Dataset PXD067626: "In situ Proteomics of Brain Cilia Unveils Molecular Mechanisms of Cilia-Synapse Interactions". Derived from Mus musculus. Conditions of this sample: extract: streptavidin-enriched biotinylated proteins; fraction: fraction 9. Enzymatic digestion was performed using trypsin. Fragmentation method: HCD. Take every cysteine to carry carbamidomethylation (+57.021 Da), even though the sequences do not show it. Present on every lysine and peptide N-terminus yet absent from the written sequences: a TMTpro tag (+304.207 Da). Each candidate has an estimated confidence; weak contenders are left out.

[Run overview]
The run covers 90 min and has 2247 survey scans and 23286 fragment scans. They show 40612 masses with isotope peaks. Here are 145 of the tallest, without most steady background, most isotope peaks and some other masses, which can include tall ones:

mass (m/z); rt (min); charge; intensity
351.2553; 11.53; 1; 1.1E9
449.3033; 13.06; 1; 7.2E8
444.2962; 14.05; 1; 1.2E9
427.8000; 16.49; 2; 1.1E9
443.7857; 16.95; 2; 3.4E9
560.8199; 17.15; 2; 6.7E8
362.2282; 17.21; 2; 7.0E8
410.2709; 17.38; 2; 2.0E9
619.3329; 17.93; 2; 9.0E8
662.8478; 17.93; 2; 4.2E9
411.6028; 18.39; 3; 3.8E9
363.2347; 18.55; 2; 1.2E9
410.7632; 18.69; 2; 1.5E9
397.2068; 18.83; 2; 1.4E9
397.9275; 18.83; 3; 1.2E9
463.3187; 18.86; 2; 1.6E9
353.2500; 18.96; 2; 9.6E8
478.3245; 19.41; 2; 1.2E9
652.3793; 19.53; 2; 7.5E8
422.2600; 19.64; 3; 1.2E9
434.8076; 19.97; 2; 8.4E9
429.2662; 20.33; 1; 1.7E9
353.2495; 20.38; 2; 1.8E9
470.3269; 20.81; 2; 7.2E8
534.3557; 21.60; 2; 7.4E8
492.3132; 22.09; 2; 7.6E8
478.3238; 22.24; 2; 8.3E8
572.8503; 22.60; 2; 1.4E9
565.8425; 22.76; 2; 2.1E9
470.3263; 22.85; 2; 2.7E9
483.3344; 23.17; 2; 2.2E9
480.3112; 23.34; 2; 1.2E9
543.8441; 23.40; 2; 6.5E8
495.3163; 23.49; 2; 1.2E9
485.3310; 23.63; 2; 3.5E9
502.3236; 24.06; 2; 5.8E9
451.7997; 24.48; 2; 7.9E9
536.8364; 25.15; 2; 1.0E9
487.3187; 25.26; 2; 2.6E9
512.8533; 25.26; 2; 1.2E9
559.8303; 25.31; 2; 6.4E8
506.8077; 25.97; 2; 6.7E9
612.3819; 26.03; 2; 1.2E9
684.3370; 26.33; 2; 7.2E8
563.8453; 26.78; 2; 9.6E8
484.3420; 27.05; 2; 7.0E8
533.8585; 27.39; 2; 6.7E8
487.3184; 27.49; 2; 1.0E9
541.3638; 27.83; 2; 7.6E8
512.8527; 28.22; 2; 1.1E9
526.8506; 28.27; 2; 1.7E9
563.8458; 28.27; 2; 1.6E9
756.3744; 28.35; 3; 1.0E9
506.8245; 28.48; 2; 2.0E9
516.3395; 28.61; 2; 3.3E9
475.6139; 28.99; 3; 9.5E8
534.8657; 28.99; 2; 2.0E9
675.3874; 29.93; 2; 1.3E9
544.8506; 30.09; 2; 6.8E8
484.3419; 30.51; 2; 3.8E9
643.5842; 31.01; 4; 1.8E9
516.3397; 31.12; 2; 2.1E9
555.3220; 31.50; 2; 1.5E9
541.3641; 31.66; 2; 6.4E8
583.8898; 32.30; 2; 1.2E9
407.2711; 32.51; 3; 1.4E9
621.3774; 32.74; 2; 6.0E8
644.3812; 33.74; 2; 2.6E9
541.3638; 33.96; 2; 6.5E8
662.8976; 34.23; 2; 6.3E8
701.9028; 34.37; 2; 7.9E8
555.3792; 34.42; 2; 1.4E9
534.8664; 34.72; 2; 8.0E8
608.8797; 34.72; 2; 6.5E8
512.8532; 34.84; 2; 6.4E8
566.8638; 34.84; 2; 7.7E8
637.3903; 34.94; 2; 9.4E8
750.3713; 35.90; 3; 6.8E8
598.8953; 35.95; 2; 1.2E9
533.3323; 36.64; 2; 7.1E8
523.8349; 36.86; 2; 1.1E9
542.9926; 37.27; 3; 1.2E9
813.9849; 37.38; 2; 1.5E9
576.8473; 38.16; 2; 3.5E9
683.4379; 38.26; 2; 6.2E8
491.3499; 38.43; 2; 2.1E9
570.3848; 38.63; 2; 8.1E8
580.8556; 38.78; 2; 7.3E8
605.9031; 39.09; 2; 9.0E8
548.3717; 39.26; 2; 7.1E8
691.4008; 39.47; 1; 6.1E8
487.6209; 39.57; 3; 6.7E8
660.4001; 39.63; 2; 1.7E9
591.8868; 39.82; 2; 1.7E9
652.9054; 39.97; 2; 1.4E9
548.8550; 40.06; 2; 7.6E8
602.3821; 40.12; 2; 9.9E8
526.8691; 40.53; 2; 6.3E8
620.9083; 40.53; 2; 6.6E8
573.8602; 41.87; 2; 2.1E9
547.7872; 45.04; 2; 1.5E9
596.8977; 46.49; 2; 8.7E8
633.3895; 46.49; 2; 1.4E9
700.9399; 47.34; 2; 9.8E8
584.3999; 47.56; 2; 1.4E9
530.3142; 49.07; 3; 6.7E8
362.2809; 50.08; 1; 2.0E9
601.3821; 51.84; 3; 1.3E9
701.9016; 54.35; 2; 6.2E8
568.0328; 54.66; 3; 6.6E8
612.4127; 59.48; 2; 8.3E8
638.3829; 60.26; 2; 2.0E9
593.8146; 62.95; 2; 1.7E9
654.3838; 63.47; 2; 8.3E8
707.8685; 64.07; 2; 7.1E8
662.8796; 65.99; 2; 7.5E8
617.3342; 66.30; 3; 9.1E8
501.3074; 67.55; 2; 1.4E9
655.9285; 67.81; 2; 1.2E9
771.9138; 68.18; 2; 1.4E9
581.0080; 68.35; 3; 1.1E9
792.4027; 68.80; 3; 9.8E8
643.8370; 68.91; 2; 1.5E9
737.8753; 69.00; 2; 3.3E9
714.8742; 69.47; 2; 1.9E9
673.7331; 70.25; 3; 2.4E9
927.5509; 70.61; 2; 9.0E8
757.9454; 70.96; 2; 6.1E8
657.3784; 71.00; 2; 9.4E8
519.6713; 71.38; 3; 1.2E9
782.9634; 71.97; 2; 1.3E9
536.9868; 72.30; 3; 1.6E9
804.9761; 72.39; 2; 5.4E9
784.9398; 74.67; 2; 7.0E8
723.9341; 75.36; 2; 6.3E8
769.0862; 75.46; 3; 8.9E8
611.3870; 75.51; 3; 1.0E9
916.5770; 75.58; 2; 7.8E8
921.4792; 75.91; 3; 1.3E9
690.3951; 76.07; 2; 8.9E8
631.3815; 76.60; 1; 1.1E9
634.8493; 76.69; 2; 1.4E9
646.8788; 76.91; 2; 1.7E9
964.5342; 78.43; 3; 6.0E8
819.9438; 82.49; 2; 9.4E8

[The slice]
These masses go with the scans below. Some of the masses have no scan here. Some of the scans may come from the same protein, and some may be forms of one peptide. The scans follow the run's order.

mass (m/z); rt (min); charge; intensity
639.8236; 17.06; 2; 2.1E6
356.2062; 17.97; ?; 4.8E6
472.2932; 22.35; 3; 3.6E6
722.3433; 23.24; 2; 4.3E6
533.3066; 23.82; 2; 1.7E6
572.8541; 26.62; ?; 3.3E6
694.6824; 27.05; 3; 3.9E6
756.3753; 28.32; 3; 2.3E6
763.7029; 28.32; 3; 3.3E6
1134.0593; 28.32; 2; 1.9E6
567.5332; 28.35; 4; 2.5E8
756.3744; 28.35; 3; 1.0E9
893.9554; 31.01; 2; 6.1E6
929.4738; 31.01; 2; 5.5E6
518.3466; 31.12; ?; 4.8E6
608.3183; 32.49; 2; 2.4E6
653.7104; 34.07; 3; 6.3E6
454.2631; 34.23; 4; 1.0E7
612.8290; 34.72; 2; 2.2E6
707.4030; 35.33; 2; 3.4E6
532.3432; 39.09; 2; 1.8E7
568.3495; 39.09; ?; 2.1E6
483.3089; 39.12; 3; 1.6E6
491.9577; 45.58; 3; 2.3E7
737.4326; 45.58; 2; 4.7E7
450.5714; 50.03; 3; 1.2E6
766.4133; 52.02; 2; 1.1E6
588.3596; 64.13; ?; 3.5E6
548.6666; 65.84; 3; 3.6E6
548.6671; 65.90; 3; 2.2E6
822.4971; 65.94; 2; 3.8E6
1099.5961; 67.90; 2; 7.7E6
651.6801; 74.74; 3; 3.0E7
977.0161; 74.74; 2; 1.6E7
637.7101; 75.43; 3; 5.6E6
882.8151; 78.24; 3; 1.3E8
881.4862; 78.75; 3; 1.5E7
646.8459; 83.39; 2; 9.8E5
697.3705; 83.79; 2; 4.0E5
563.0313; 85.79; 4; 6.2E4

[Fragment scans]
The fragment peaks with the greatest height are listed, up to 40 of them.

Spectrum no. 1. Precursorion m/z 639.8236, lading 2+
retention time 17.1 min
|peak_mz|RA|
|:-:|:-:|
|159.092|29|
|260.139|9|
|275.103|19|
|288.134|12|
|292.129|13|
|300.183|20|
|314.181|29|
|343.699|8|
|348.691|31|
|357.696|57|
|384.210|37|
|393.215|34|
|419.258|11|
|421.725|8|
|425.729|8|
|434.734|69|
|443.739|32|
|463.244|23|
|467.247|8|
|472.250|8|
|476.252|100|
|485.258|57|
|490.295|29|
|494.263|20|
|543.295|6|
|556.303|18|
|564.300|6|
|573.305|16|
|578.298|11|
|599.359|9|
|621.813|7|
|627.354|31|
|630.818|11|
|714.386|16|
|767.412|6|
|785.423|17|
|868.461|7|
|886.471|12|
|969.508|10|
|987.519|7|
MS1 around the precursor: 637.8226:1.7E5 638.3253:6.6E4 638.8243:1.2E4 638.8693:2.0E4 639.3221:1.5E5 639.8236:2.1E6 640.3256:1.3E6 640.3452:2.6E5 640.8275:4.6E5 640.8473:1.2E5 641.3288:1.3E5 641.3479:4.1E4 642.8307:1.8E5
Peak assignments: 159.092 is W immonium, 260.139 is int TW-CO, 288.134 is int TW, 292.129 is y2, 348.691 is b4-H2O²⁺, 357.696 is b4²⁺, 384.210 is b5-H2O²⁺, 393.215 is b5²⁺, 419.258 is b1, 434.734 is b6-H2O²⁺, 443.739 is b6²⁺, 485.258 is b7-H2O²⁺, 490.295 is b2, 494.263 is b7²⁺, 578.298 is b8-H2O²⁺, 599.359 is a3, 627.354 is b3, 630.818 is precursor-H2O²⁺, 714.386 is b4, 767.412 is b5-H2O, 785.423 is b5, 868.461 is b6-H2O, 886.471 is b6, 969.508 is b7-H2O, 987.519 is b7
Sequences that fit:
* NAHSATTWS - confident, 99%
From: Streptavidin (P22629, Streptomyces avidinii), a common contaminant

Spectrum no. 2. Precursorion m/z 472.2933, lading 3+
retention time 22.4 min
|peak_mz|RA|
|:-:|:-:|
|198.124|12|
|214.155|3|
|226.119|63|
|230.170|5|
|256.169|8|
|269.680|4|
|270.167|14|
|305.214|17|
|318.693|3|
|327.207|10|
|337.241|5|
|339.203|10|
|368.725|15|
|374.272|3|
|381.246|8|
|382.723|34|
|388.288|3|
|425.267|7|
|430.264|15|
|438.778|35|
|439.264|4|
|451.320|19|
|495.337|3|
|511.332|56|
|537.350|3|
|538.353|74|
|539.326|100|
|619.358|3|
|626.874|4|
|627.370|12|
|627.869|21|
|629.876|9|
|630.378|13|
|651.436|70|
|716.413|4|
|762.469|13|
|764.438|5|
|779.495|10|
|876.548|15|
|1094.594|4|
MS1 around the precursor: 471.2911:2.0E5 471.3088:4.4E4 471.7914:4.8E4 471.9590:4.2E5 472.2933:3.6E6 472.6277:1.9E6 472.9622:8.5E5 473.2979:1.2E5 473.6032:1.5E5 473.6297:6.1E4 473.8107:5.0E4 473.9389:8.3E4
Peak assignments: 198.124 is int PQ-CO, 226.119 is int PQ, 269.680 is y2²⁺, 270.167 is b2²⁺, 305.214 is whole tag, 318.693 is b3²⁺, 339.203 is int PQI, 374.272 is a1, 381.246 is y4-H2O²⁺, 382.723 is b4²⁺, 438.778 is y5²⁺, 439.264 is b5²⁺, 451.320 is y1, 511.332 is a2, 538.353 is y2, 539.326 is b2, 651.436 is y3, 762.469 is y4-NH3, 764.438 is b4, 779.495 is y4, 876.548 is y5
Sequences that fit:
* PHPQISK - confident, 98%
From: Phosphatidylinositol-3-phosphatase SAC1 (Sacm1l, Q9EP69)

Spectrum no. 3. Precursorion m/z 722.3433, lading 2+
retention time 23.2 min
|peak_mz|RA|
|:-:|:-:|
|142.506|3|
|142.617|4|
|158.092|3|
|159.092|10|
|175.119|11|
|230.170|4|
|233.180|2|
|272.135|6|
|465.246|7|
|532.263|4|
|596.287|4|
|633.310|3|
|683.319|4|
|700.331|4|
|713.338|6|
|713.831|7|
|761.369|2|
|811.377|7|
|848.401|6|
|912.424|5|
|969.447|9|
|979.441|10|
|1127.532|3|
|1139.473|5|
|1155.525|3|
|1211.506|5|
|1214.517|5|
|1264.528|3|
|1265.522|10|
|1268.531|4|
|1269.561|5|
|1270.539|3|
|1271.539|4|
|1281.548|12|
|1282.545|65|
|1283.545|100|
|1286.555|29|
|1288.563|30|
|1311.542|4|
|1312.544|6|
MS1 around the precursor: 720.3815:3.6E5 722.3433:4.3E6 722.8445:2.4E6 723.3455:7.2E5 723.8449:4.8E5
Peak assignments: 158.092 is y1-NH3, 159.092 is W immonium, 175.119 is y1, 272.135 is y2-NH3, 465.246 is b1, 532.263 is y4, 596.287 is b2, 633.310 is y5, 683.319 is b3, 713.338 is precursor-H2O²⁺, 713.831 is precursor-NH3²⁺, 761.369 is y6, 811.377 is b4, 848.401 is y7, 912.424 is b5, 969.447 is b6, 979.441 is y8, 1127.532 is a7, 1155.525 is b7, 1269.561 is b8
Sequences that fit:
* CMSQTGWNR - confident, 99%
From: Glucose-6-phosphate 1-dehydrogenase X (G6pdx, Q00612)

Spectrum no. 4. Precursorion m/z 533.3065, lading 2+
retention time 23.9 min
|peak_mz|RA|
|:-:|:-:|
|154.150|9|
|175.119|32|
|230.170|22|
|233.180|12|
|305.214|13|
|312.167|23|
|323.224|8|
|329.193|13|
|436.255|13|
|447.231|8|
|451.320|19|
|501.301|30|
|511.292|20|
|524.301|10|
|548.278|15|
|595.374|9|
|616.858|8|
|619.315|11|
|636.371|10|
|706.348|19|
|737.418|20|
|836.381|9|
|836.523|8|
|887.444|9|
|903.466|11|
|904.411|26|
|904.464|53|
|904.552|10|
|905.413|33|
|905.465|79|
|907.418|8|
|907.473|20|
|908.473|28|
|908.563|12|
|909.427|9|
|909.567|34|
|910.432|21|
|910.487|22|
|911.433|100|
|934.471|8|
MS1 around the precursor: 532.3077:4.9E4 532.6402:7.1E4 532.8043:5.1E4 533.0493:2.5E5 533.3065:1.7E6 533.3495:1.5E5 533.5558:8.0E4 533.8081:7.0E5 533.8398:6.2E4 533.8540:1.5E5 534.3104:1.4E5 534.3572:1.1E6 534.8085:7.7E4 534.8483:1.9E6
Peak assignments: 175.119 is y1, 305.214 is whole tag, 312.167 is y3-NH3, 329.193 is y3, 436.255 is b1, 524.301 is precursor-H2O²⁺, 636.371 is b3, 737.418 is b4
Sequences that fit:
* MLSTPGR - probable, 90%
From: TBC1 domain family member 1 (Tbc1d1, Q60949)

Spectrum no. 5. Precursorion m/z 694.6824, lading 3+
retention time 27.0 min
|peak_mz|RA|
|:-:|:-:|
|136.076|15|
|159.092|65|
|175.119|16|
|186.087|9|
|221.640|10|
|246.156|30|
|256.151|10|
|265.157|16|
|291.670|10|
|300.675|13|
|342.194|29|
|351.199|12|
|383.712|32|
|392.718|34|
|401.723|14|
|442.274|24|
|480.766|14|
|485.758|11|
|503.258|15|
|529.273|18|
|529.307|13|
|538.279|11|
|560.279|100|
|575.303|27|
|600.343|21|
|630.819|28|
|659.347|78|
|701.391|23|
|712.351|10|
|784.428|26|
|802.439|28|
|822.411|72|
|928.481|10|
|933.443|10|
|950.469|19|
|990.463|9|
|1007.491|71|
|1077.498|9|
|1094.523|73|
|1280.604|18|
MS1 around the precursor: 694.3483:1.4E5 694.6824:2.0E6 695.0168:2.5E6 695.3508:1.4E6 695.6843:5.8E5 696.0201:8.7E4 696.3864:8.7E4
Peak assignments: 136.076 is Y immonium, 159.092 is W immonium, 175.119 is y1, 186.087 is int GQ, 221.640 is b1²⁺, 246.156 is y2, 256.151 is b2-H2O²⁺, 265.157 is b2²⁺, 291.670 is b3-H2O²⁺, 300.675 is b3²⁺, 342.194 is b4-H2O²⁺, 351.199 is b4²⁺, 392.718 is b5-H2O²⁺, 401.723 is b5²⁺, 442.274 is b1, 485.758 is b6-H2O²⁺, 503.258 is y5, 529.273 is b7-H2O²⁺, 529.307 is b2, 538.279 is b7²⁺, 560.279 is y6, 600.343 is b3, 630.819 is b9²⁺, 659.347 is y7, 701.391 is b4, 712.351 is b10²⁺, 784.428 is b5-H2O, 802.439 is b5, 822.411 is y8, 933.443 is y9-NH3, 950.469 is y9, 990.463 is y10-NH3, 1007.491 is y10, 1077.498 is y11-NH3, 1094.523 is y11, 1280.604 is y12
Sequences that fit:
* HSATTWSGQYVGGAEAR - confident, 99%
From: Streptavidin (P22629, Streptomyces avidinii), a common contaminant

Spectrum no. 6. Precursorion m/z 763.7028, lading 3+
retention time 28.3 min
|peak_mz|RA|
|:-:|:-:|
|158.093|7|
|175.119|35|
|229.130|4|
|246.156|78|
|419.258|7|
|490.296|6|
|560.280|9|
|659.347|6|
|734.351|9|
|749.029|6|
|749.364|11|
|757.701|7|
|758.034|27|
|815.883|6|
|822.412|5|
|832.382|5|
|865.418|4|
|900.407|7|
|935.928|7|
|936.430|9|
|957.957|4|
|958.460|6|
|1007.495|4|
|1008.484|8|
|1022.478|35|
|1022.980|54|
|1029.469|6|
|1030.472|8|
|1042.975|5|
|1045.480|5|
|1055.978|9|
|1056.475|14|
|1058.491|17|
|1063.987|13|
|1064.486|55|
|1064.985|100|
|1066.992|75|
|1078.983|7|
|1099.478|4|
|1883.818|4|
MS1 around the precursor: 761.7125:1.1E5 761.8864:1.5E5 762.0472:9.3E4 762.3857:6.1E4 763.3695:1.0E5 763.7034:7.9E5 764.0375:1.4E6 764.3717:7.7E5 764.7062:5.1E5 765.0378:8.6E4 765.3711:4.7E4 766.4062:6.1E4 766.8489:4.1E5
Peak assignments: nothing assigned
Sequences that fit: none found

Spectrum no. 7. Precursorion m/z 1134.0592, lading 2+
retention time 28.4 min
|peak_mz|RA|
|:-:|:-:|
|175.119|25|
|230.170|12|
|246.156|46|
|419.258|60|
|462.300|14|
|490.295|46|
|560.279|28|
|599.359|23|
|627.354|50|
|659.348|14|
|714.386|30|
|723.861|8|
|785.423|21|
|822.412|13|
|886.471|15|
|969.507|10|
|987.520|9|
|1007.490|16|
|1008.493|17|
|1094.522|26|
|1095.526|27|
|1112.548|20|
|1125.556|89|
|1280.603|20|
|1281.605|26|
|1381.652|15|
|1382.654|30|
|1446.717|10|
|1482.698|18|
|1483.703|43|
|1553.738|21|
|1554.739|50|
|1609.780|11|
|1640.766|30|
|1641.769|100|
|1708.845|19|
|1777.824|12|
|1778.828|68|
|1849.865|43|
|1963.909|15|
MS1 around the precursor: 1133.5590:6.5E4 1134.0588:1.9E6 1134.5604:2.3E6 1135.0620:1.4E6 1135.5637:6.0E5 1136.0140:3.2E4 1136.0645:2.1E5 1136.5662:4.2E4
Relative to scan 5, this peptide measures about 185.08 Da heavier. The peaks in common include that scan's y1, y2, y6, y7, y8, y10, y11 and y12. Moved by the same mass: that scan's b1 to 627.354 (b3 here), b2 to 714.386 (b4 here), b3 to 785.423 (b5 here), b4 to 886.471 (b6 here), b5 to 987.520 (b7 here).
Peak assignments: 175.119 is y1, 246.156 is y2, 419.258 is b1, 462.300 is a2, 490.295 is b2, 560.279 is y6, 599.359 is a3, 627.354 is b3, 659.348 is y7, 714.386 is b4, 785.423 is b5, 822.412 is y8, 886.471 is b6, 969.507 is b7-H2O, 987.520 is b7, 1007.490 is y10, 1008.493 is y10 13C, 1094.522 is y11, 1095.526 is y11 13C, 1125.556 is precursor-NH3²⁺, 1280.603 is y12, 1281.605 is y12 13C, 1381.652 is y13, 1482.698 is y14, 1553.738 is y15, 1640.766 is y16, 1777.824 is y17
Sequences that fit:
* NAHSATTWSGQYVGGAEAR - confident, 99%
From: Streptavidin (P22629, Streptomyces avidinii), a common contaminant

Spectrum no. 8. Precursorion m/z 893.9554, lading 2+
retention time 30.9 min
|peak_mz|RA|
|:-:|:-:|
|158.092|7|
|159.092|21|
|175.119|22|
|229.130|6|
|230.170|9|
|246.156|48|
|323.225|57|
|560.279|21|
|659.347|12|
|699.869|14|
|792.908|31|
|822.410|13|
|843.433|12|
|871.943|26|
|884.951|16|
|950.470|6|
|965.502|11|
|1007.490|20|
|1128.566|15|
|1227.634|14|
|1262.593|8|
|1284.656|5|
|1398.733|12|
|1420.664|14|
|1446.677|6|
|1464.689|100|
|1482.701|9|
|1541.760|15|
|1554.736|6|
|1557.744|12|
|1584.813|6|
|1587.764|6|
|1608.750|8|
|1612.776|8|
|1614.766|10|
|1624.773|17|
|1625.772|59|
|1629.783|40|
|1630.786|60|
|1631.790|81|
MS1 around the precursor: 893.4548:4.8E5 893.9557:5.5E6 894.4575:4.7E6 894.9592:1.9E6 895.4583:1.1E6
Compared with scan 5, this peptide measures about 295.13 Da lighter. The peaks in common include that scan's y1, y2, y6, y7, y8, y9 and y10.
Peak assignments: 158.092 is y1-NH3, 159.092 is W immonium, 175.119 is y1, 229.130 is y2-NH3, 246.156 is y2, 560.279 is y6, 659.347 is y7, 822.410 is y8, 884.951 is precursor-H2O²⁺, 950.470 is y9, 965.502 is b6, 1007.490 is y10, 1128.566 is b7, 1227.634 is b8, 1262.593 is y12-H2O, 1284.656 is b9, 1541.760 is b12
Sequences that fit:
* TTWSGQYVGGAEAR - confident, 99%
From: Streptavidin (P22629, Streptomyces avidinii), a common contaminant

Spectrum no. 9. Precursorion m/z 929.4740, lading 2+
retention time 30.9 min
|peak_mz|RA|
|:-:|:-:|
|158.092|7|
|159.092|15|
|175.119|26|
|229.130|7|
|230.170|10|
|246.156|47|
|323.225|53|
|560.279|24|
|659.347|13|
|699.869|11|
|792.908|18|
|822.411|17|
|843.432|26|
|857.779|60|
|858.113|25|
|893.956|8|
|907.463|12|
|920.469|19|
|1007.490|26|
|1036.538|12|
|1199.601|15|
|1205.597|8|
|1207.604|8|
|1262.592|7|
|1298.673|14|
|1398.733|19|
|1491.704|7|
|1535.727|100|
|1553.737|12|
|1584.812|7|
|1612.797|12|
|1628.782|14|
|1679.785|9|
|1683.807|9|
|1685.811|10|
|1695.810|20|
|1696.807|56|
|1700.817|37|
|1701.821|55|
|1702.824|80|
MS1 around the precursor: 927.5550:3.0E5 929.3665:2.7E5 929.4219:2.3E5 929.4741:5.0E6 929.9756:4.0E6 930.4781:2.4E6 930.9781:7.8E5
Relative to scan 8, the neutral mass is about 71.04 Da heavier. The two peak together, so the shorter may have broken off the longer in the ion source. The peaks in common include that scan's y1, y2, y6, y7, y8 and y10. Moved by the same mass: that scan's b6 to 1036.538 (b7 here), b7 to 1199.601 (b8 here), b8 to 1298.673 (b9 here), b12 to 1612.797 (b13 here).
Peak assignments: 158.092 is y1-NH3, 159.092 is W immonium, 175.119 is y1, 229.130 is y2-NH3, 246.156 is y2, 560.279 is y6, 659.347 is y7, 822.411 is y8, 920.469 is precursor-H2O²⁺, 1007.490 is y10, 1036.538 is b7, 1199.601 is b8, 1262.592 is y12-H2O, 1298.673 is b9, 1612.797 is b13
Sequences that fit:
* ATTWSGQYVGGAEAR - probable, 90%
From: Streptavidin (P22629, Streptomyces avidinii), a common contaminant

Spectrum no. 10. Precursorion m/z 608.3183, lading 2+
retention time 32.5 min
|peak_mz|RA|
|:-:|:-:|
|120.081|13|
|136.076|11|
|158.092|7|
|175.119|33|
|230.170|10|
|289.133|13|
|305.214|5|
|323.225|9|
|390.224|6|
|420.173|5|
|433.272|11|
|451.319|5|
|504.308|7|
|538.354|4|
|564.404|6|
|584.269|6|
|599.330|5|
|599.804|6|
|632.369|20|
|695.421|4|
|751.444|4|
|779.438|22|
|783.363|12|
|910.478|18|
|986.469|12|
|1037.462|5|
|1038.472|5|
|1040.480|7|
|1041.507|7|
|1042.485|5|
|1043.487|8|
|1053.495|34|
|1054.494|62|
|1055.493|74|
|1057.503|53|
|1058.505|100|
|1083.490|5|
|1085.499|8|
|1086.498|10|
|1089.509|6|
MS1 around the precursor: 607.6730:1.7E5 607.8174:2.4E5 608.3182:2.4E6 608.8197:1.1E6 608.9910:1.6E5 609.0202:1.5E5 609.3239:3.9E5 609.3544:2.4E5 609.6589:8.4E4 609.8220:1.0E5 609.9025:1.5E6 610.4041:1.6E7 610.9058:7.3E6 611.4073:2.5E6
Peak assignments: 120.081 is F immonium, 158.092 is y1-NH3, 175.119 is y1, 289.133 is y2-NH3, 305.214 is whole tag, 420.173 is y3-NH3, 433.272 is b1, 504.308 is b2, 584.269 is y4, 599.804 is precursor-NH3²⁺, 632.369 is b3, 751.444 is a4, 779.438 is b4, 783.363 is y6, 910.478 is b5
Sequences that fit:
* QAQFMMR - confident, 99%
From: Protein piccolo (Pclo, Q9QYX7)

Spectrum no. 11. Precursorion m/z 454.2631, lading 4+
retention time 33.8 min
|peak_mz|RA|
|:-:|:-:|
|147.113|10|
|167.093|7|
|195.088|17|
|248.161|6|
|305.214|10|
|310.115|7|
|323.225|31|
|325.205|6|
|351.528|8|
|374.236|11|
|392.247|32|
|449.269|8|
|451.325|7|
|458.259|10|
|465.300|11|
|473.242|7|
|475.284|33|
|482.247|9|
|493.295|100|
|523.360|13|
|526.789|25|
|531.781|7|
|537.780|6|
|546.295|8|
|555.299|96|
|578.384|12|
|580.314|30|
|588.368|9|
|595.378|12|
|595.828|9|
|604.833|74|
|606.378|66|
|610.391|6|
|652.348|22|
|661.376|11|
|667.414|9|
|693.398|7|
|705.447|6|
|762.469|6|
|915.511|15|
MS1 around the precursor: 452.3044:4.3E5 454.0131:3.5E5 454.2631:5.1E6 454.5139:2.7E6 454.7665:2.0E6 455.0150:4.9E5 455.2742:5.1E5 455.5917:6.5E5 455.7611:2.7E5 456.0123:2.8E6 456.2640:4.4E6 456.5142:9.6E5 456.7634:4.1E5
Peak assignments: 167.093 is int GH-CO, 195.088 is int GH, 305.214 is whole tag, 310.115 is int GHD, 351.528 is y6³⁺, 392.247 is b1, 451.325 is y1, 458.259 is y5²⁺, 465.300 is a2, 475.284 is b2-H2O, 493.295 is b2, 526.789 is y6²⁺, 546.295 is y7-H2O²⁺, 555.299 is y7²⁺, 578.384 is a3, 588.368 is b3-H2O, 595.828 is y8-H2O²⁺, 604.833 is y8²⁺, 606.378 is b3, 661.376 is y9²⁺, 705.447 is b4, 762.469 is b5, 915.511 is y5
Sequences that fit:
* STLVGHDTFTK - confident, 99%
From: Streptavidin (P22629, Streptomyces avidinii), a common contaminant

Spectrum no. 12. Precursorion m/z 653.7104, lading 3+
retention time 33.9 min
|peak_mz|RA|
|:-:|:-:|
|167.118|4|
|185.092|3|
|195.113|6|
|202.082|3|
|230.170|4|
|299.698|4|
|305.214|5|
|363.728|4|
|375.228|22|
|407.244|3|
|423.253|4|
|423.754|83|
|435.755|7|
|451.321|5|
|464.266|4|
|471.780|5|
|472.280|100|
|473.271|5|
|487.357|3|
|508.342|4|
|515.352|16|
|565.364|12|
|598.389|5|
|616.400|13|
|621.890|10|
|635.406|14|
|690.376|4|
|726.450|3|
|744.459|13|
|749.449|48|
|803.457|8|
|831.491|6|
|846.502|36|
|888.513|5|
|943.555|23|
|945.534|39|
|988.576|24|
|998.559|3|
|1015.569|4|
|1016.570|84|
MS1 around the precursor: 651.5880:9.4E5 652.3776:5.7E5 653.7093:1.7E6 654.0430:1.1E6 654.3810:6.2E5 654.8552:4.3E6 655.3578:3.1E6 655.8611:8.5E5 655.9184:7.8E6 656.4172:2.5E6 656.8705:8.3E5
Peak assignments: 167.118 is int PP-CO, 185.092 is int PS, 195.113 is int PP, 202.082 is int SGG, 305.214 is whole tag, 375.228 is y5²⁺, 423.754 is y6²⁺, 451.321 is y1, 472.280 is y7²⁺, 487.357 is a2, 508.342 is y2, 515.352 is b2, 565.364 is y3, 598.389 is b3-H2O, 616.400 is b3, 726.450 is b4-H2O, 744.459 is b4, 749.449 is y5, 831.491 is b5, 846.502 is y6, 888.513 is b6, 943.555 is y7, 945.534 is b7, 988.576 is a8, 998.559 is b8-H2O, 1016.570 is b8
Sequences that fit:
* PLTQSGGAPPPSGGK - probable, 90%

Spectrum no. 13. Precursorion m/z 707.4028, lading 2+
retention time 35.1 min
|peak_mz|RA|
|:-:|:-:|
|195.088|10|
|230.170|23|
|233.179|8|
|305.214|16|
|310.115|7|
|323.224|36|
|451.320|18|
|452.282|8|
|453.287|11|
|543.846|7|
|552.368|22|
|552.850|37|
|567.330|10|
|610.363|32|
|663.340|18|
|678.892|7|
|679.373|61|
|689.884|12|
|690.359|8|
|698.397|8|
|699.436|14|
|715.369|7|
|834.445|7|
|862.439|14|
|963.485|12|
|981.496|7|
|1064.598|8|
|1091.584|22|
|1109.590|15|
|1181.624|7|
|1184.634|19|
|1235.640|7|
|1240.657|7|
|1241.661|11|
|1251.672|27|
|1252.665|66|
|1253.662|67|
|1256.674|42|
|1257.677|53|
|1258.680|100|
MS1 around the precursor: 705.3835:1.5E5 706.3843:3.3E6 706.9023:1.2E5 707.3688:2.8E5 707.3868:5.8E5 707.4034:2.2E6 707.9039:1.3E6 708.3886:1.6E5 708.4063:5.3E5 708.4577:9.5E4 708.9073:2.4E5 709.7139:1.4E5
Peak assignments: nothing assigned
Sequences that fit: unidentified

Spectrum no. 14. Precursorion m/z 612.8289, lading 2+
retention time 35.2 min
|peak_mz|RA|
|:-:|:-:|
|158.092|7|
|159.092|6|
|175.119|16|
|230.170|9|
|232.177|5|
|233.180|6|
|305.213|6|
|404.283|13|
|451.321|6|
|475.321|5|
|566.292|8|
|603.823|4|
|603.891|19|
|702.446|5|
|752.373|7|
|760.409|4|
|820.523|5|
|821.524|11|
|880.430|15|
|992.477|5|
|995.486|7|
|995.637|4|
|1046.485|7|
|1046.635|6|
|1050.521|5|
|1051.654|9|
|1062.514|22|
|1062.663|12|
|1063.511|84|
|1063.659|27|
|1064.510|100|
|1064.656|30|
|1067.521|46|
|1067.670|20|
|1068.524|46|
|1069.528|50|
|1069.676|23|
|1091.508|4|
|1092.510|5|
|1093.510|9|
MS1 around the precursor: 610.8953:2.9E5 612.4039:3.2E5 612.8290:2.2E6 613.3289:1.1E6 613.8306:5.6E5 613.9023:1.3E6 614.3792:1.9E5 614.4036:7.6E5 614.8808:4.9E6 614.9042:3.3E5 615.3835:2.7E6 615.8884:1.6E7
Peak assignments: 158.092 is y1-NH3, 159.092 is W immonium, 175.119 is y1, 305.213 is whole tag, 566.292 is b2, 603.823 is precursor-H2O²⁺, 752.373 is b3, 760.409 is y6, 880.430 is b4
Sequences that fit:
* CTWQLGR - probable, 90%
From: Cystathionine beta-synthase (Cbs, Q91WT9)

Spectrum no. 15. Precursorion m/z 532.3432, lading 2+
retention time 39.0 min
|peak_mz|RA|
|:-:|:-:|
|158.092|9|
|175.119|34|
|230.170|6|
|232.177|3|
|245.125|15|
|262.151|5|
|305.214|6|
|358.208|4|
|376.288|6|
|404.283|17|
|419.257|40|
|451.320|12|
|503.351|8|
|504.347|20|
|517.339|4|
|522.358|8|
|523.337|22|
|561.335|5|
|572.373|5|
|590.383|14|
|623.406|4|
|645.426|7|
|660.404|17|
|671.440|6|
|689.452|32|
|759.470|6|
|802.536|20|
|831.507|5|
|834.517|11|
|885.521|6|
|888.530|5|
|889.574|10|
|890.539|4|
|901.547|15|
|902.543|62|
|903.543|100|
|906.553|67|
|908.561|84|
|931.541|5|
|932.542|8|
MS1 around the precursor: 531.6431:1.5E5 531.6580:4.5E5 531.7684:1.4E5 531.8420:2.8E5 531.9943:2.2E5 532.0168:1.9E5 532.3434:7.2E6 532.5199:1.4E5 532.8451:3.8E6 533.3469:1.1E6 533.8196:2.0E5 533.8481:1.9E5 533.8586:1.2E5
Peak assignments: 158.092 is y1-NH3, 175.119 is y1, 245.125 is y2-NH3, 262.151 is y2, 305.214 is whole tag, 358.208 is y3-NH3, 376.288 is a1, 404.283 is b1, 503.351 is b2, 523.337 is precursor-H2O²⁺, 561.335 is y5, 572.373 is b3-H2O, 590.383 is b3, 660.404 is y6, 671.440 is b4-H2O, 689.452 is b4, 802.536 is b5, 889.574 is b6
Sequences that fit:
* VVSVISR - confident, 99%
From: Dolichyl-diphosphooligosaccharide--protein glycosyltransferase subunit DAD1 (Dad1, P61804)

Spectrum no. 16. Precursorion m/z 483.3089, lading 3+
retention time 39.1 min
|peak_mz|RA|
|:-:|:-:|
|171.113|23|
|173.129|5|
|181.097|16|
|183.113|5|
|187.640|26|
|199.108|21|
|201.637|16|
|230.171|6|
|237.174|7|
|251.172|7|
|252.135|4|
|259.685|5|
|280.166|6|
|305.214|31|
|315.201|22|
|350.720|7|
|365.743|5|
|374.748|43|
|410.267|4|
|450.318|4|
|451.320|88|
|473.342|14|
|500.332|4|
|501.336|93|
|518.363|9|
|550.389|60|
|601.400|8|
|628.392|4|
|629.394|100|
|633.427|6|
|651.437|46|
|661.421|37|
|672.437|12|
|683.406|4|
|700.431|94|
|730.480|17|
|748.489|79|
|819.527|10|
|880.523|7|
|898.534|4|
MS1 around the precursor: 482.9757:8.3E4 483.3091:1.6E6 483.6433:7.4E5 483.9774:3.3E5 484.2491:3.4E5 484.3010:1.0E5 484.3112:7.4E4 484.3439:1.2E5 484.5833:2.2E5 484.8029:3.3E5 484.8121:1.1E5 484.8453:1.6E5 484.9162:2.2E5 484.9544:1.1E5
Peak assignments: 171.113 is int PT-CO, 181.097 is int PT-H2O, 199.108 is int PT, 305.214 is whole tag, 365.743 is y4-H2O²⁺, 374.748 is y4²⁺, 410.267 is y5²⁺, 451.320 is y1, 473.342 is a2, 501.336 is b2, 550.389 is y2, 601.400 is a3, 629.394 is b3, 633.427 is y3-H2O, 651.437 is y3, 672.437 is a4, 683.406 is b4-NH3, 700.431 is b4, 730.480 is y4-H2O, 748.489 is y4, 819.527 is y5, 880.523 is b6-H2O, 898.534 is b6
Sequences that fit:
* PVQAPTVK - confident, 99%
From: Protein piccolo (Pclo, Q9QYX7)

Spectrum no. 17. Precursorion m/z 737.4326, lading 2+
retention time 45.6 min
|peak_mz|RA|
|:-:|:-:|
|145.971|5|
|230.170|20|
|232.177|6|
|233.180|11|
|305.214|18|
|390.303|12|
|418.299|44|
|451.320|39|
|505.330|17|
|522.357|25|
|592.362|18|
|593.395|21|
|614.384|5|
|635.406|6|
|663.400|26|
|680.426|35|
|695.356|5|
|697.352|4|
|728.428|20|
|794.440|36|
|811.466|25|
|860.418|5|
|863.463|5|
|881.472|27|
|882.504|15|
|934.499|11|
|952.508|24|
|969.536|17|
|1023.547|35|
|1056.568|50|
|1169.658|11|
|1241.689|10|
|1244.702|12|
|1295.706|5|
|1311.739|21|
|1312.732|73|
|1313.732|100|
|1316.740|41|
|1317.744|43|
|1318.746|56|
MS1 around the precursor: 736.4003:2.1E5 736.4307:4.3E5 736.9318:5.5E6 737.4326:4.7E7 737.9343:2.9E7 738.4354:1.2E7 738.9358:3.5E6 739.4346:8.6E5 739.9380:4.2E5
Peak assignments: 305.214 is whole tag, 390.303 is a1, 418.299 is b1, 451.320 is y1, 505.330 is b2, 522.357 is y2, 592.362 is b3, 593.395 is y3, 635.406 is a4, 663.400 is b4, 680.426 is y4, 728.428 is precursor-H2O²⁺, 794.440 is b5, 811.466 is y5, 863.463 is b6-H2O, 881.472 is b6, 882.504 is y6, 934.499 is b7-H2O, 952.508 is b7, 969.536 is y7, 1023.547 is b8, 1056.568 is y8
Sequences that fit:
* LSSAMSAAK - confident, 99%
From: Malate dehydrogenase, cytoplasmic (Mdh1, P14152)

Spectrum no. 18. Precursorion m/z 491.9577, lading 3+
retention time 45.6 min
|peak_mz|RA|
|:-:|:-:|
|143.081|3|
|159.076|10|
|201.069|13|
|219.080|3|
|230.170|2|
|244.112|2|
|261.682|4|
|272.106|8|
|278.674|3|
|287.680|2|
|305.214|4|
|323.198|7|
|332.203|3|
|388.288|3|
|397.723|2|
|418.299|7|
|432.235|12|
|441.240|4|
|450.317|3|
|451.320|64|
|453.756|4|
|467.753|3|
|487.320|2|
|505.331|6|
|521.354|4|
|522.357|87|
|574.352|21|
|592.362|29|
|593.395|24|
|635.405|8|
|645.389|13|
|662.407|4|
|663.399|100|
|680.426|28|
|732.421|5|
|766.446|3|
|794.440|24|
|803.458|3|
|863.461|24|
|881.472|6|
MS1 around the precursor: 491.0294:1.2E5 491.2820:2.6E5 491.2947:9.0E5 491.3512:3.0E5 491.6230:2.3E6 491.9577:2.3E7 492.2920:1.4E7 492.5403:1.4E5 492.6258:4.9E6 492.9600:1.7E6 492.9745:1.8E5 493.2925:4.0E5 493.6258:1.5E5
The same neutral mass as scan 17, at another charge and at about the same time. Shared peaks include that scan's b3, b4, b5, b6, y1, y2, y3 and y4.
Peak assignments: 143.081 is int AA, 159.076 is int SA, 201.069 is int MS-H2O, 219.080 is int MS, 261.682 is y2²⁺, 305.214 is whole tag, 332.203 is y4-NH3²⁺, 397.723 is y5-NH3²⁺, 418.299 is b1, 451.320 is y1, 487.320 is b2-H2O, 505.331 is b2, 522.357 is y2, 574.352 is b3-H2O, 592.362 is b3, 593.395 is y3, 635.405 is a4, 645.389 is b4-H2O, 663.399 is b4, 680.426 is y4, 766.446 is a5, 794.440 is b5, 863.461 is b6-H2O, 881.472 is b6
Sequences that fit:
* LSSAMSAAK - confident, 99%
From: Malate dehydrogenase, cytoplasmic (Mdh1, P14152)

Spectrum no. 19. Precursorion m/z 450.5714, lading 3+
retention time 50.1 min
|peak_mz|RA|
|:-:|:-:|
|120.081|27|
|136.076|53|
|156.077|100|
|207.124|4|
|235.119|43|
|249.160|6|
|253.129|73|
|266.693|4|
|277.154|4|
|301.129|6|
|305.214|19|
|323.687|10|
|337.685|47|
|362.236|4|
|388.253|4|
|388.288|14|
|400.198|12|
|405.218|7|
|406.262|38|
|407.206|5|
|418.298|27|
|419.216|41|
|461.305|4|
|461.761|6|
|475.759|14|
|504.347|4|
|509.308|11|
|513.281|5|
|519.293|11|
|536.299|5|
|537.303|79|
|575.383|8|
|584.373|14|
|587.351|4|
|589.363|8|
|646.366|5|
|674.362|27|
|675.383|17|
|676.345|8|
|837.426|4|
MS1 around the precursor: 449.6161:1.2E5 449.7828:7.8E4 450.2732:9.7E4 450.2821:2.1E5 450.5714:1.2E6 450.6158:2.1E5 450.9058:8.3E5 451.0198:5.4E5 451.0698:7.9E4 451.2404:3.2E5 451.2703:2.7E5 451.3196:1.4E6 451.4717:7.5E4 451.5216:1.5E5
Peak assignments: 120.081 is F immonium, 136.076 is Y immonium, 156.077 is y1, 235.119 is y2-H2O, 249.160 is int YI-CO, 253.129 is y2, 277.154 is int YI, 301.129 is int HY, 305.214 is whole tag, 337.685 is b3²⁺, 400.198 is y3, 406.262 is b1, 407.206 is y6²⁺, 419.216 is b4²⁺, 475.759 is b5²⁺, 509.308 is a2, 513.281 is y4, 519.293 is b2-H2O, 537.303 is b2, 646.366 is a3, 674.362 is b3, 676.345 is y5, 837.426 is b4
Sequences that fit:
* TMHYIFPH - confident, 99%
From: Protein piccolo (Pclo, Q9QYX7)

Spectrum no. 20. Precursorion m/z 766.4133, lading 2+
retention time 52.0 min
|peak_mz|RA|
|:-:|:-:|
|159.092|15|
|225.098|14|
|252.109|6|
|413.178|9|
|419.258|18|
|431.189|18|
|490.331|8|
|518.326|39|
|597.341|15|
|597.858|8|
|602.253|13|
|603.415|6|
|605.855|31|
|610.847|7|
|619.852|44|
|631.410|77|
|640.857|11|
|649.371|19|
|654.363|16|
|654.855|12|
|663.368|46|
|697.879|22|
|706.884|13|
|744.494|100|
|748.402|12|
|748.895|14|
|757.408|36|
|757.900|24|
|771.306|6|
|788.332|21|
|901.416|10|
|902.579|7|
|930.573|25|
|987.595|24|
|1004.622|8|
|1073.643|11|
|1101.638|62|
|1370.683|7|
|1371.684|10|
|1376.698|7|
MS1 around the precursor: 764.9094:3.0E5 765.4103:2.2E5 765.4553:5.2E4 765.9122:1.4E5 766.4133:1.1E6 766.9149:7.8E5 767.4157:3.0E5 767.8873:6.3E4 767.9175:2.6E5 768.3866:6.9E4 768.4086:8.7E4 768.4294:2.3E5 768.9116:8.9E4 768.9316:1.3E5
Peak assignments: 159.092 is W immonium, 225.098 is int HS, 252.109 is int NH, 413.178 is y4-H2O, 419.258 is b1, 431.189 is y4, 490.331 is a2, 518.326 is b2, 602.253 is y6, 603.415 is a3, 610.847 is b8-H2O²⁺, 619.852 is b8²⁺, 631.410 is b3, 654.363 is b9-H2O²⁺, 654.855 is b9-NH3²⁺, 663.368 is b9²⁺, 697.879 is b10-H2O²⁺, 706.884 is b10²⁺, 744.494 is b4, 757.408 is precursor-H2O²⁺, 757.900 is precursor-NH3²⁺, 771.306 is y7-NH3, 788.332 is y7, 901.416 is y8, 902.579 is a5, 930.573 is b5, 987.595 is b6, 1073.643 is a7, 1101.638 is b7
Sequences that fit:
* NVIIWGNHSST - confident, 99%
From: Malate dehydrogenase, cytoplasmic (Mdh1, P14152)

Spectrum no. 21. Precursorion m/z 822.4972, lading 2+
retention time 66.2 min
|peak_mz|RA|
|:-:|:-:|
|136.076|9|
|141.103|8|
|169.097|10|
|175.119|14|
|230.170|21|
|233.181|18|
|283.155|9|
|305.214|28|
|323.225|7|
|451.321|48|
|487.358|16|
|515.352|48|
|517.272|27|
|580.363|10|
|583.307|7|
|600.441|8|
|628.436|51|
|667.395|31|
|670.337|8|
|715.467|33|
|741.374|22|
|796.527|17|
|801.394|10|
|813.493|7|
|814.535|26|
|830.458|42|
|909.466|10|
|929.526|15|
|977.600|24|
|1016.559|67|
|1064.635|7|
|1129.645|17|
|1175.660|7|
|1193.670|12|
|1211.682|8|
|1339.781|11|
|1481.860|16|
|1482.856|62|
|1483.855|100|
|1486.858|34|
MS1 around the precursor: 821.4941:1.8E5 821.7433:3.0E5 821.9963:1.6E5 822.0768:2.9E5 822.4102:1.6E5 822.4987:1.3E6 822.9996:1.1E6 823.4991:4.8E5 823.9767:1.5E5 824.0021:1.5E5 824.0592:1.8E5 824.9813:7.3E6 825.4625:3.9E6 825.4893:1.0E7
Peak assignments: 136.076 is Y immonium, 305.214 is whole tag, 451.321 is y1, 487.358 is a2, 515.352 is b2, 580.363 is y2, 600.441 is a3, 628.436 is b3, 667.395 is y3, 715.467 is b4, 796.527 is b5-H2O, 813.493 is precursor-H2O²⁺, 814.535 is b5, 830.458 is y4, 929.526 is y5, 977.600 is b6, 1016.559 is y6, 1064.635 is b7, 1129.645 is y7, 1175.660 is b8-H2O, 1193.670 is b8
Sequences that fit:
* PLISVYSEK - confident, 99%
From: Large ribosomal subunit protein uL4 (Rpl4, Q9D8E6)

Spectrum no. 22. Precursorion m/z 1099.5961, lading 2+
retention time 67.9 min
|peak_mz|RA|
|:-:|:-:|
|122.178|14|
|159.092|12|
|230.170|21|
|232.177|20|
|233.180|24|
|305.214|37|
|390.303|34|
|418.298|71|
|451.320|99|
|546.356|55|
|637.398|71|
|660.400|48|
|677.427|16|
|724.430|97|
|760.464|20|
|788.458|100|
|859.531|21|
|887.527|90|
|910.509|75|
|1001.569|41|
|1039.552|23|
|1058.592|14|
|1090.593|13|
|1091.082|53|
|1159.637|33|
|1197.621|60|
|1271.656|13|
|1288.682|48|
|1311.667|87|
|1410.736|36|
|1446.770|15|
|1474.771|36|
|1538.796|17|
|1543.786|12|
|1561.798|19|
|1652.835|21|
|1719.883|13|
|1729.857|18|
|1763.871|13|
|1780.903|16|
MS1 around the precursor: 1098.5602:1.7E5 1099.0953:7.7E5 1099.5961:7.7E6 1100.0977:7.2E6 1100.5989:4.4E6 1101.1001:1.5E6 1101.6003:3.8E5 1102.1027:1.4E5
Peak assignments: 159.092 is W immonium, 305.214 is whole tag, 390.303 is a1, 418.298 is b1, 451.320 is y1, 546.356 is b2, 637.398 is y2, 660.400 is b3, 724.430 is y3, 760.464 is a4, 788.458 is b4, 859.531 is a5, 887.527 is b5, 910.509 is y4, 1001.569 is b6, 1039.552 is y5, 1058.592 is b7, 1090.593 is precursor-H2O²⁺, 1091.082 is precursor-NH3²⁺, 1159.637 is b8, 1197.621 is y7, 1271.656 is b9-NH3, 1288.682 is b9, 1311.667 is y8, 1410.736 is y9, 1446.770 is a10, 1474.771 is b10, 1538.796 is y10, 1543.786 is b11-H2O, 1561.798 is b11, 1652.835 is y11, 1729.857 is b12-H2O, 1763.871 is y12-NH3, 1780.903 is y12
Sequences that fit:
* LQNQVNGTEWSWK - confident, 99%
From: Exportin-1 (Xpo1, Q6P5F9)

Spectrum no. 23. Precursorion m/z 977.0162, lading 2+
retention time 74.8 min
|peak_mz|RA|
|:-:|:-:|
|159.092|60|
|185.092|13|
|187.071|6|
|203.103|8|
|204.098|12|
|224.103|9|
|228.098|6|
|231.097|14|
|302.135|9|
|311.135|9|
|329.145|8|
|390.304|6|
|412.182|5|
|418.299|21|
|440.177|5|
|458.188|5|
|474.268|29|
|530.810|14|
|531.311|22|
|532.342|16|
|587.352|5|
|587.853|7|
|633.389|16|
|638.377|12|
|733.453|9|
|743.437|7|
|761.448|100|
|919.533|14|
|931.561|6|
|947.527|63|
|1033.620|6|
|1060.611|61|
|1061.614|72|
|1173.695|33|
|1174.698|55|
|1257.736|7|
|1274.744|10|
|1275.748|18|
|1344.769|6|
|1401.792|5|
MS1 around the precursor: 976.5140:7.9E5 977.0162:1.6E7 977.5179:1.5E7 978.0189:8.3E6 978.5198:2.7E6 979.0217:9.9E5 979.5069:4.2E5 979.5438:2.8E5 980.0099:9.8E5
Peak assignments: 159.092 is W immonium, 185.092 is int TT-H2O, 187.071 is y2-NH3, 203.103 is int TT, 204.098 is y2, 231.097 is int TE, 302.135 is int TEA, 390.304 is a1, 418.299 is b1, 532.342 is b2, 633.389 is b3, 733.453 is a4, 743.437 is b4-H2O, 761.448 is b4, 919.533 is a5, 947.527 is b5, 1060.611 is b6, 1061.614 is b6 13C, 1173.695 is b7, 1274.744 is b8
Sequences that fit:
* INTQWLLTSGTTEAN - confident, 99%
From: Streptavidin (P22629, Streptomyces avidinii), a common contaminant

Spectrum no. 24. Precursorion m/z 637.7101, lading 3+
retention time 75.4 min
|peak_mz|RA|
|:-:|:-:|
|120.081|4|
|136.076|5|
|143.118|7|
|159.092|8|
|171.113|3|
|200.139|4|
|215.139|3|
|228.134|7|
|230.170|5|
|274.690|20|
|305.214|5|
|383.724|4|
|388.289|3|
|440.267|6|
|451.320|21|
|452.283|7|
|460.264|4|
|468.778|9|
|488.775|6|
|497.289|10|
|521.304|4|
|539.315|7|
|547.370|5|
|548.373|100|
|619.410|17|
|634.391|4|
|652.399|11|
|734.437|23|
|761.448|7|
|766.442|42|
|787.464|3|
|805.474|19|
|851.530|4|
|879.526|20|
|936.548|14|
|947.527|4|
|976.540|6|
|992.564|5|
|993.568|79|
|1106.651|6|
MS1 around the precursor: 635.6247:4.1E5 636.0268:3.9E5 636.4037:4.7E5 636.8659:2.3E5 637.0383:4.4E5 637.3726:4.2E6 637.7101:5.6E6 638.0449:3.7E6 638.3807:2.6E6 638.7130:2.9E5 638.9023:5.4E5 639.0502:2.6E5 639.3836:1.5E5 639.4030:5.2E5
Peak assignments: 120.081 is F immonium, 143.118 is int LG-CO, 171.113 is int LG, 200.139 is int LN-CO, 228.134 is int LN, 274.690 is y2²⁺, 305.214 is whole tag, 451.320 is y1, 452.283 is b1, 521.304 is b2-H2O, 539.315 is b2, 548.373 is y2, 619.410 is y3, 634.391 is b3-H2O, 652.399 is b3, 734.437 is y4, 766.442 is b4, 787.464 is y5-H2O, 805.474 is y5, 851.530 is a5, 879.526 is b5, 936.548 is b6, 976.540 is b7-NH3, 993.568 is b7, 1106.651 is b8
Sequences that fit:
* FSLNLGGIADAPK - confident, 99%
From: Protein piccolo (Pclo, Q9QYX7)

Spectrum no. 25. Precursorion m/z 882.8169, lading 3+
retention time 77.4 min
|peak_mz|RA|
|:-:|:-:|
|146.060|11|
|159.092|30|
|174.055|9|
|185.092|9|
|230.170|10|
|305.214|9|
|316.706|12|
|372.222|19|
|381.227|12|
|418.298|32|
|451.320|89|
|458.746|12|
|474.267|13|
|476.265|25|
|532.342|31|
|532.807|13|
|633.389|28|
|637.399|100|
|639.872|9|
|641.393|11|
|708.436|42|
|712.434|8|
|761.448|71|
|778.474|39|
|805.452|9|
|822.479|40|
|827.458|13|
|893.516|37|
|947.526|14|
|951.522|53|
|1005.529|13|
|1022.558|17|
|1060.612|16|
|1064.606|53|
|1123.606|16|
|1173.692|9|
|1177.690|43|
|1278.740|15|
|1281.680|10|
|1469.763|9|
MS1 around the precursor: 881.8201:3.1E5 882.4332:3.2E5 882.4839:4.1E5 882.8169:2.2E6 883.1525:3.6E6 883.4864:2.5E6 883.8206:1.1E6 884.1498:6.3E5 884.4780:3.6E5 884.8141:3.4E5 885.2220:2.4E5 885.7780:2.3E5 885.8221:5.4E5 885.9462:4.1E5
Relative to scan 23, this peptide measures about 693.41 Da heavier. Shared peaks include that scan's b1, b2, b3 and b4.
Peak assignments: 159.092 is W immonium, 305.214 is whole tag, 418.298 is b1, 451.320 is y1, 532.342 is b2, 633.389 is b3, 637.399 is y2, 708.436 is y3, 761.448 is b4, 805.452 is y4-NH3, 822.479 is y4, 893.516 is y5, 951.522 is b5, 1005.529 is y6-NH3, 1022.558 is y6, 1064.606 is b6, 1123.606 is y7, 1177.690 is b7, 1278.740 is b8, 1281.680 is y9, 1469.763 is y11
Sequences that fit:
* INTQW[+3.9949]LLTSGTTEANAWK - probable, 90%
From: Streptavidin (P22629, Streptomyces avidinii), a common contaminant

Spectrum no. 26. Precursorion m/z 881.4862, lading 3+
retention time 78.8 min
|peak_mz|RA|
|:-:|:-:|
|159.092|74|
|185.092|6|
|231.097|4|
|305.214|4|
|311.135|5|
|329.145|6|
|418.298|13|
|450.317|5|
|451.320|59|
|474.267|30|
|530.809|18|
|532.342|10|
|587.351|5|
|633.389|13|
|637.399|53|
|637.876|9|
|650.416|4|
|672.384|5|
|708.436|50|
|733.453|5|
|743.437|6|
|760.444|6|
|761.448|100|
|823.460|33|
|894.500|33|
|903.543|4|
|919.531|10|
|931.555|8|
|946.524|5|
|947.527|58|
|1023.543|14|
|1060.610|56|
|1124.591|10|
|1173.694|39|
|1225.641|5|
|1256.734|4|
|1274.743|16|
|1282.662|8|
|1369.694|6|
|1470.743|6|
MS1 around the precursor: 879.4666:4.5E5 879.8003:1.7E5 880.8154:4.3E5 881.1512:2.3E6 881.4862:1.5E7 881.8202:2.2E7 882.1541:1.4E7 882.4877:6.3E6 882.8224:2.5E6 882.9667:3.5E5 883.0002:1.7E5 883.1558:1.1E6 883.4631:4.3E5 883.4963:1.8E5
Against scan 25, this peptide measures about 3.99 Da lighter. Recurring here: scan 25's b1, b2, b3, b4, y1, y2 and y3. Shifted by that mass: that scan's b5 to 947.527, b6 to 1060.610, b7 to 1173.694, b8 to 1274.743.
Peak assignments: 159.092 is W immonium, 231.097 is int TE, 305.214 is whole tag, 418.298 is b1, 451.320 is y1, 532.342 is b2, 633.389 is b3, 637.399 is y2, 708.436 is y3, 733.453 is a4, 743.437 is b4-H2O, 761.448 is b4, 919.531 is a5, 947.527 is b5, 1060.610 is b6, 1173.694 is b7, 1256.734 is b8-H2O, 1274.743 is b8
Sequences that fit:
* INTQWLLTSGTTEANAWK - confident, 99%
From: Streptavidin (P22629, Streptomyces avidinii), a common contaminant

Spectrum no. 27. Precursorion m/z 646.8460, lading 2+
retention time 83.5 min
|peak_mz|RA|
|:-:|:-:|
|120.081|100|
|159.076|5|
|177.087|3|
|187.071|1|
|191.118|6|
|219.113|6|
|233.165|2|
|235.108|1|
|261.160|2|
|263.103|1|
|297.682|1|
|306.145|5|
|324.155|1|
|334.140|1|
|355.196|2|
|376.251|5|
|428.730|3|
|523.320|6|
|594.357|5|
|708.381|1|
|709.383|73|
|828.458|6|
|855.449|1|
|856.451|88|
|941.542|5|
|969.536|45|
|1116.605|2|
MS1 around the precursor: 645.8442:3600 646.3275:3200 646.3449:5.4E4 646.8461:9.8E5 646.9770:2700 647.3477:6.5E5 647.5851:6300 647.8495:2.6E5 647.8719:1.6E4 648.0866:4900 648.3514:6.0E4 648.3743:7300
Peak assignments: 120.081 is F immonium, 159.076 is y2-H2O, 177.087 is y2, 187.071 is int AD, 191.118 is int FA-CO, 219.113 is int FA, 233.165 is int FL-CO, 235.108 is int DF-CO, 261.160 is int FL, 263.103 is int DF, 306.145 is y3-H2O, 324.155 is y3, 334.140 is int FAD, 376.251 is b1, 523.320 is b2, 594.357 is b3, 709.383 is b4, 828.458 is a5, 856.451 is b5, 941.542 is a6, 969.536 is b6, 1116.605 is b7
Sequences that fit:
* AFADFLFAS - confident, 99%
From: Dolichyl-diphosphooligosaccharide--protein glycosyltransferase subunit DAD1 (Dad1, P61804)

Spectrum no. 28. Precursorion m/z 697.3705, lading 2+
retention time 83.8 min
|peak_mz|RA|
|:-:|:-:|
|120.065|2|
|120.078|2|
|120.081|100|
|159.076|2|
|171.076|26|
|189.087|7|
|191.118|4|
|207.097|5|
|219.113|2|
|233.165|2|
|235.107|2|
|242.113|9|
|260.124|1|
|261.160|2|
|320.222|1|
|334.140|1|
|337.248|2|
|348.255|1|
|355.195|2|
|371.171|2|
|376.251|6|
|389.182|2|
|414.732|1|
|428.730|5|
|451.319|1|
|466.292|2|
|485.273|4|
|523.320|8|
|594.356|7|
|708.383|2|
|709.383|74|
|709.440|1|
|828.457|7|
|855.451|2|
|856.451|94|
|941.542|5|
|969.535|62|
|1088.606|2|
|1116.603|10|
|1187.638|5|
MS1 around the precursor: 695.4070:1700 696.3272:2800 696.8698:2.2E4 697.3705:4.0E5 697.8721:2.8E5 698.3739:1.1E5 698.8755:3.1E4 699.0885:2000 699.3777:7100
Against scan 27, this peptide measures about 101.05 Da heavier. The peaks in common include scan 27's b1, b2, b3, b4, b5, b6 and b7.
Peak assignments: 120.065 is y1, 120.081 is F immonium, 159.076 is int AS, 189.087 is y2-H2O, 191.118 is int FA-CO, 207.097 is y2, 219.113 is int FA, 233.165 is int FL-CO, 260.124 is y3-H2O, 261.160 is int FL, 334.140 is int FAD, 348.255 is a1, 376.251 is b1, 523.320 is b2, 594.356 is b3, 709.383 is b4, 828.457 is a5, 856.451 is b5, 941.542 is a6, 969.535 is b6, 1088.606 is a7, 1116.603 is b7, 1187.638 is b8
Sequences that fit:
* AFADFLFAST - confident, 99%
From: Dolichyl-diphosphooligosaccharide--protein glycosyltransferase subunit DAD1 (Dad1, P61804)

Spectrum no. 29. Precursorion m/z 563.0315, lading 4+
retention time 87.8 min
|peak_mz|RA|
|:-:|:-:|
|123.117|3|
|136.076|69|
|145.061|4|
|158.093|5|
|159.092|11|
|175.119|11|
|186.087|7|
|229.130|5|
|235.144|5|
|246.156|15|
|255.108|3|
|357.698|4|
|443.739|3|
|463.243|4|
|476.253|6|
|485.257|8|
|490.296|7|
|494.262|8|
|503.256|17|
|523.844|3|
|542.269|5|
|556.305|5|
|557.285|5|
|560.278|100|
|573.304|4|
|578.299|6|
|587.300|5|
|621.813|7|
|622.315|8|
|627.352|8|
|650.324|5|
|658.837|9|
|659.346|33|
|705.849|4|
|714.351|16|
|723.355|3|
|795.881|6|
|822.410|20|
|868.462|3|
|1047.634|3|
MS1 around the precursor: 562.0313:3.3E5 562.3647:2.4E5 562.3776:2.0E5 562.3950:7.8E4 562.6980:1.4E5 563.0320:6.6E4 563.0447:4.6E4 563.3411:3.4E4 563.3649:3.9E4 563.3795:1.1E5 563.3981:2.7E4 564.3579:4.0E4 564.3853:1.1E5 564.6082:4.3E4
Peak assignments: nothing assigned
Sequences that fit: unknown

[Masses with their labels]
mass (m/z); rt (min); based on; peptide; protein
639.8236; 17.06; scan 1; NAHSATTWS; Streptavidin (P22629) of Streptomyces avidinii, a contaminant
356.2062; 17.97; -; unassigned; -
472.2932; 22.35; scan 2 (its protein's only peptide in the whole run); PHPQISK; Sacm1l (rests on one peptide)
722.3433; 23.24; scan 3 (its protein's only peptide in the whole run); CMSQTGWNR; G6pdx (rests on one peptide)
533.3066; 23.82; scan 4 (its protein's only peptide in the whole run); MLSTPGR; Tbc1d1 (rests on one peptide)
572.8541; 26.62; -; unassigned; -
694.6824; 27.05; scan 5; HSATTWSGQYVGGAEAR; Streptavidin (P22629) of Streptomyces avidinii, a contaminant
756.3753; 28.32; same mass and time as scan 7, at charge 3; NAHSATTWSGQYVGGAEAR; Streptavidin (P22629) of Streptomyces avidinii, a contaminant
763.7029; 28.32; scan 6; unassigned; -
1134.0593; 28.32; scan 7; NAHSATTWSGQYVGGAEAR; Streptavidin (P22629) of Streptomyces avidinii, a contaminant
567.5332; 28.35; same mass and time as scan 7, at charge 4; NAHSATTWSGQYVGGAEAR; Streptavidin (P22629) of Streptomyces avidinii, a contaminant
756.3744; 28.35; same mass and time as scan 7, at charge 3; NAHSATTWSGQYVGGAEAR; Streptavidin (P22629) of Streptomyces avidinii, a contaminant
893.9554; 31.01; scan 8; TTWSGQYVGGAEAR; Streptavidin (P22629) of Streptomyces avidinii, a contaminant
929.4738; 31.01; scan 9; ATTWSGQYVGGAEAR; Streptavidin (P22629) of Streptomyces avidinii, a contaminant
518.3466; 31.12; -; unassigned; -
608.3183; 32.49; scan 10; QAQFMMR; Pclo
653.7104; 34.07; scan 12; PLTQSGGAPPPSGGK; -
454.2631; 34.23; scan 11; STLVGHDTFTK; Streptavidin (P22629) of Streptomyces avidinii, a contaminant
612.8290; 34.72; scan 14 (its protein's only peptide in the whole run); CTWQLGR; Cbs (rests on one peptide)
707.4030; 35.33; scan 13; unassigned; -
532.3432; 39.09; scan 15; VVSVISR; Dad1
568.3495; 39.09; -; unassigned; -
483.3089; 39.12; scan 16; PVQAPTVK; Pclo
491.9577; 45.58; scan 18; LSSAMSAAK; Mdh1
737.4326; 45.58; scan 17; LSSAMSAAK; Mdh1
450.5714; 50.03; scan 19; TMHYIFPH; Pclo
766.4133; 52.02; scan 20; NVIIWGNHSST; Mdh1
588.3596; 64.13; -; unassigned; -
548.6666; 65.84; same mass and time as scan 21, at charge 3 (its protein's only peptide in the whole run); PLISVYSEK; Rpl4 (rests on one peptide)
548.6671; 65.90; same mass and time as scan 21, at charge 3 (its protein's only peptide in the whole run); PLISVYSEK; Rpl4 (rests on one peptide)
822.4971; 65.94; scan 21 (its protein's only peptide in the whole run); PLISVYSEK; Rpl4 (rests on one peptide)
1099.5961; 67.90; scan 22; LQNQVNGTEWSWK; Xpo1
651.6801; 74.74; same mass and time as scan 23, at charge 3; INTQWLLTSGTTEAN; Streptavidin (P22629) of Streptomyces avidinii, a contaminant
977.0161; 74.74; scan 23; INTQWLLTSGTTEAN; Streptavidin (P22629) of Streptomyces avidinii, a contaminant
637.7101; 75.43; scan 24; FSLNLGGIADAPK; Pclo
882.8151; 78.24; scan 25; INTQW[+3.9949]LLTSGTTEANAWK; Streptavidin (P22629) of Streptomyces avidinii, a contaminant
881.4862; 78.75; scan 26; INTQWLLTSGTTEANAWK; Streptavidin (P22629) of Streptomyces avidinii, a contaminant
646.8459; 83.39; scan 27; AFADFLFAS; Dad1
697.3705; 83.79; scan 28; AFADFLFAST; Dad1
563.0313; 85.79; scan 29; unassigned; -

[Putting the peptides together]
- Scans 1, 5, 7, 8, 9, 11, 23, 25 and 26: 8 peptides of Streptavidin (P22629, Streptomyces avidinii), a common contaminant. These scans cover residues 109-156 of its 183 residues.
- Scans 10, 16, 19 and 24: 4 peptides of Protein piccolo (Pclo, Q9QYX7). These scans cover residues 843-855, 950-957, 3205-3211 and 4415-4422 of its 5068 residues.
- Scans 15, 27 and 28: 3 peptides of Dolichyl-diphosphooligosaccharide--protein glycosyltransferase subunit DAD1 (Dad1, P61804). These scans cover residues 5-11 and 93-102 of its 113 residues.
- Scans 17, 18 and 20: 2 peptides of Malate dehydrogenase, cytoplasmic (Mdh1, P14152). These scans cover residues 180-190 and 240-248 of its 334 residues.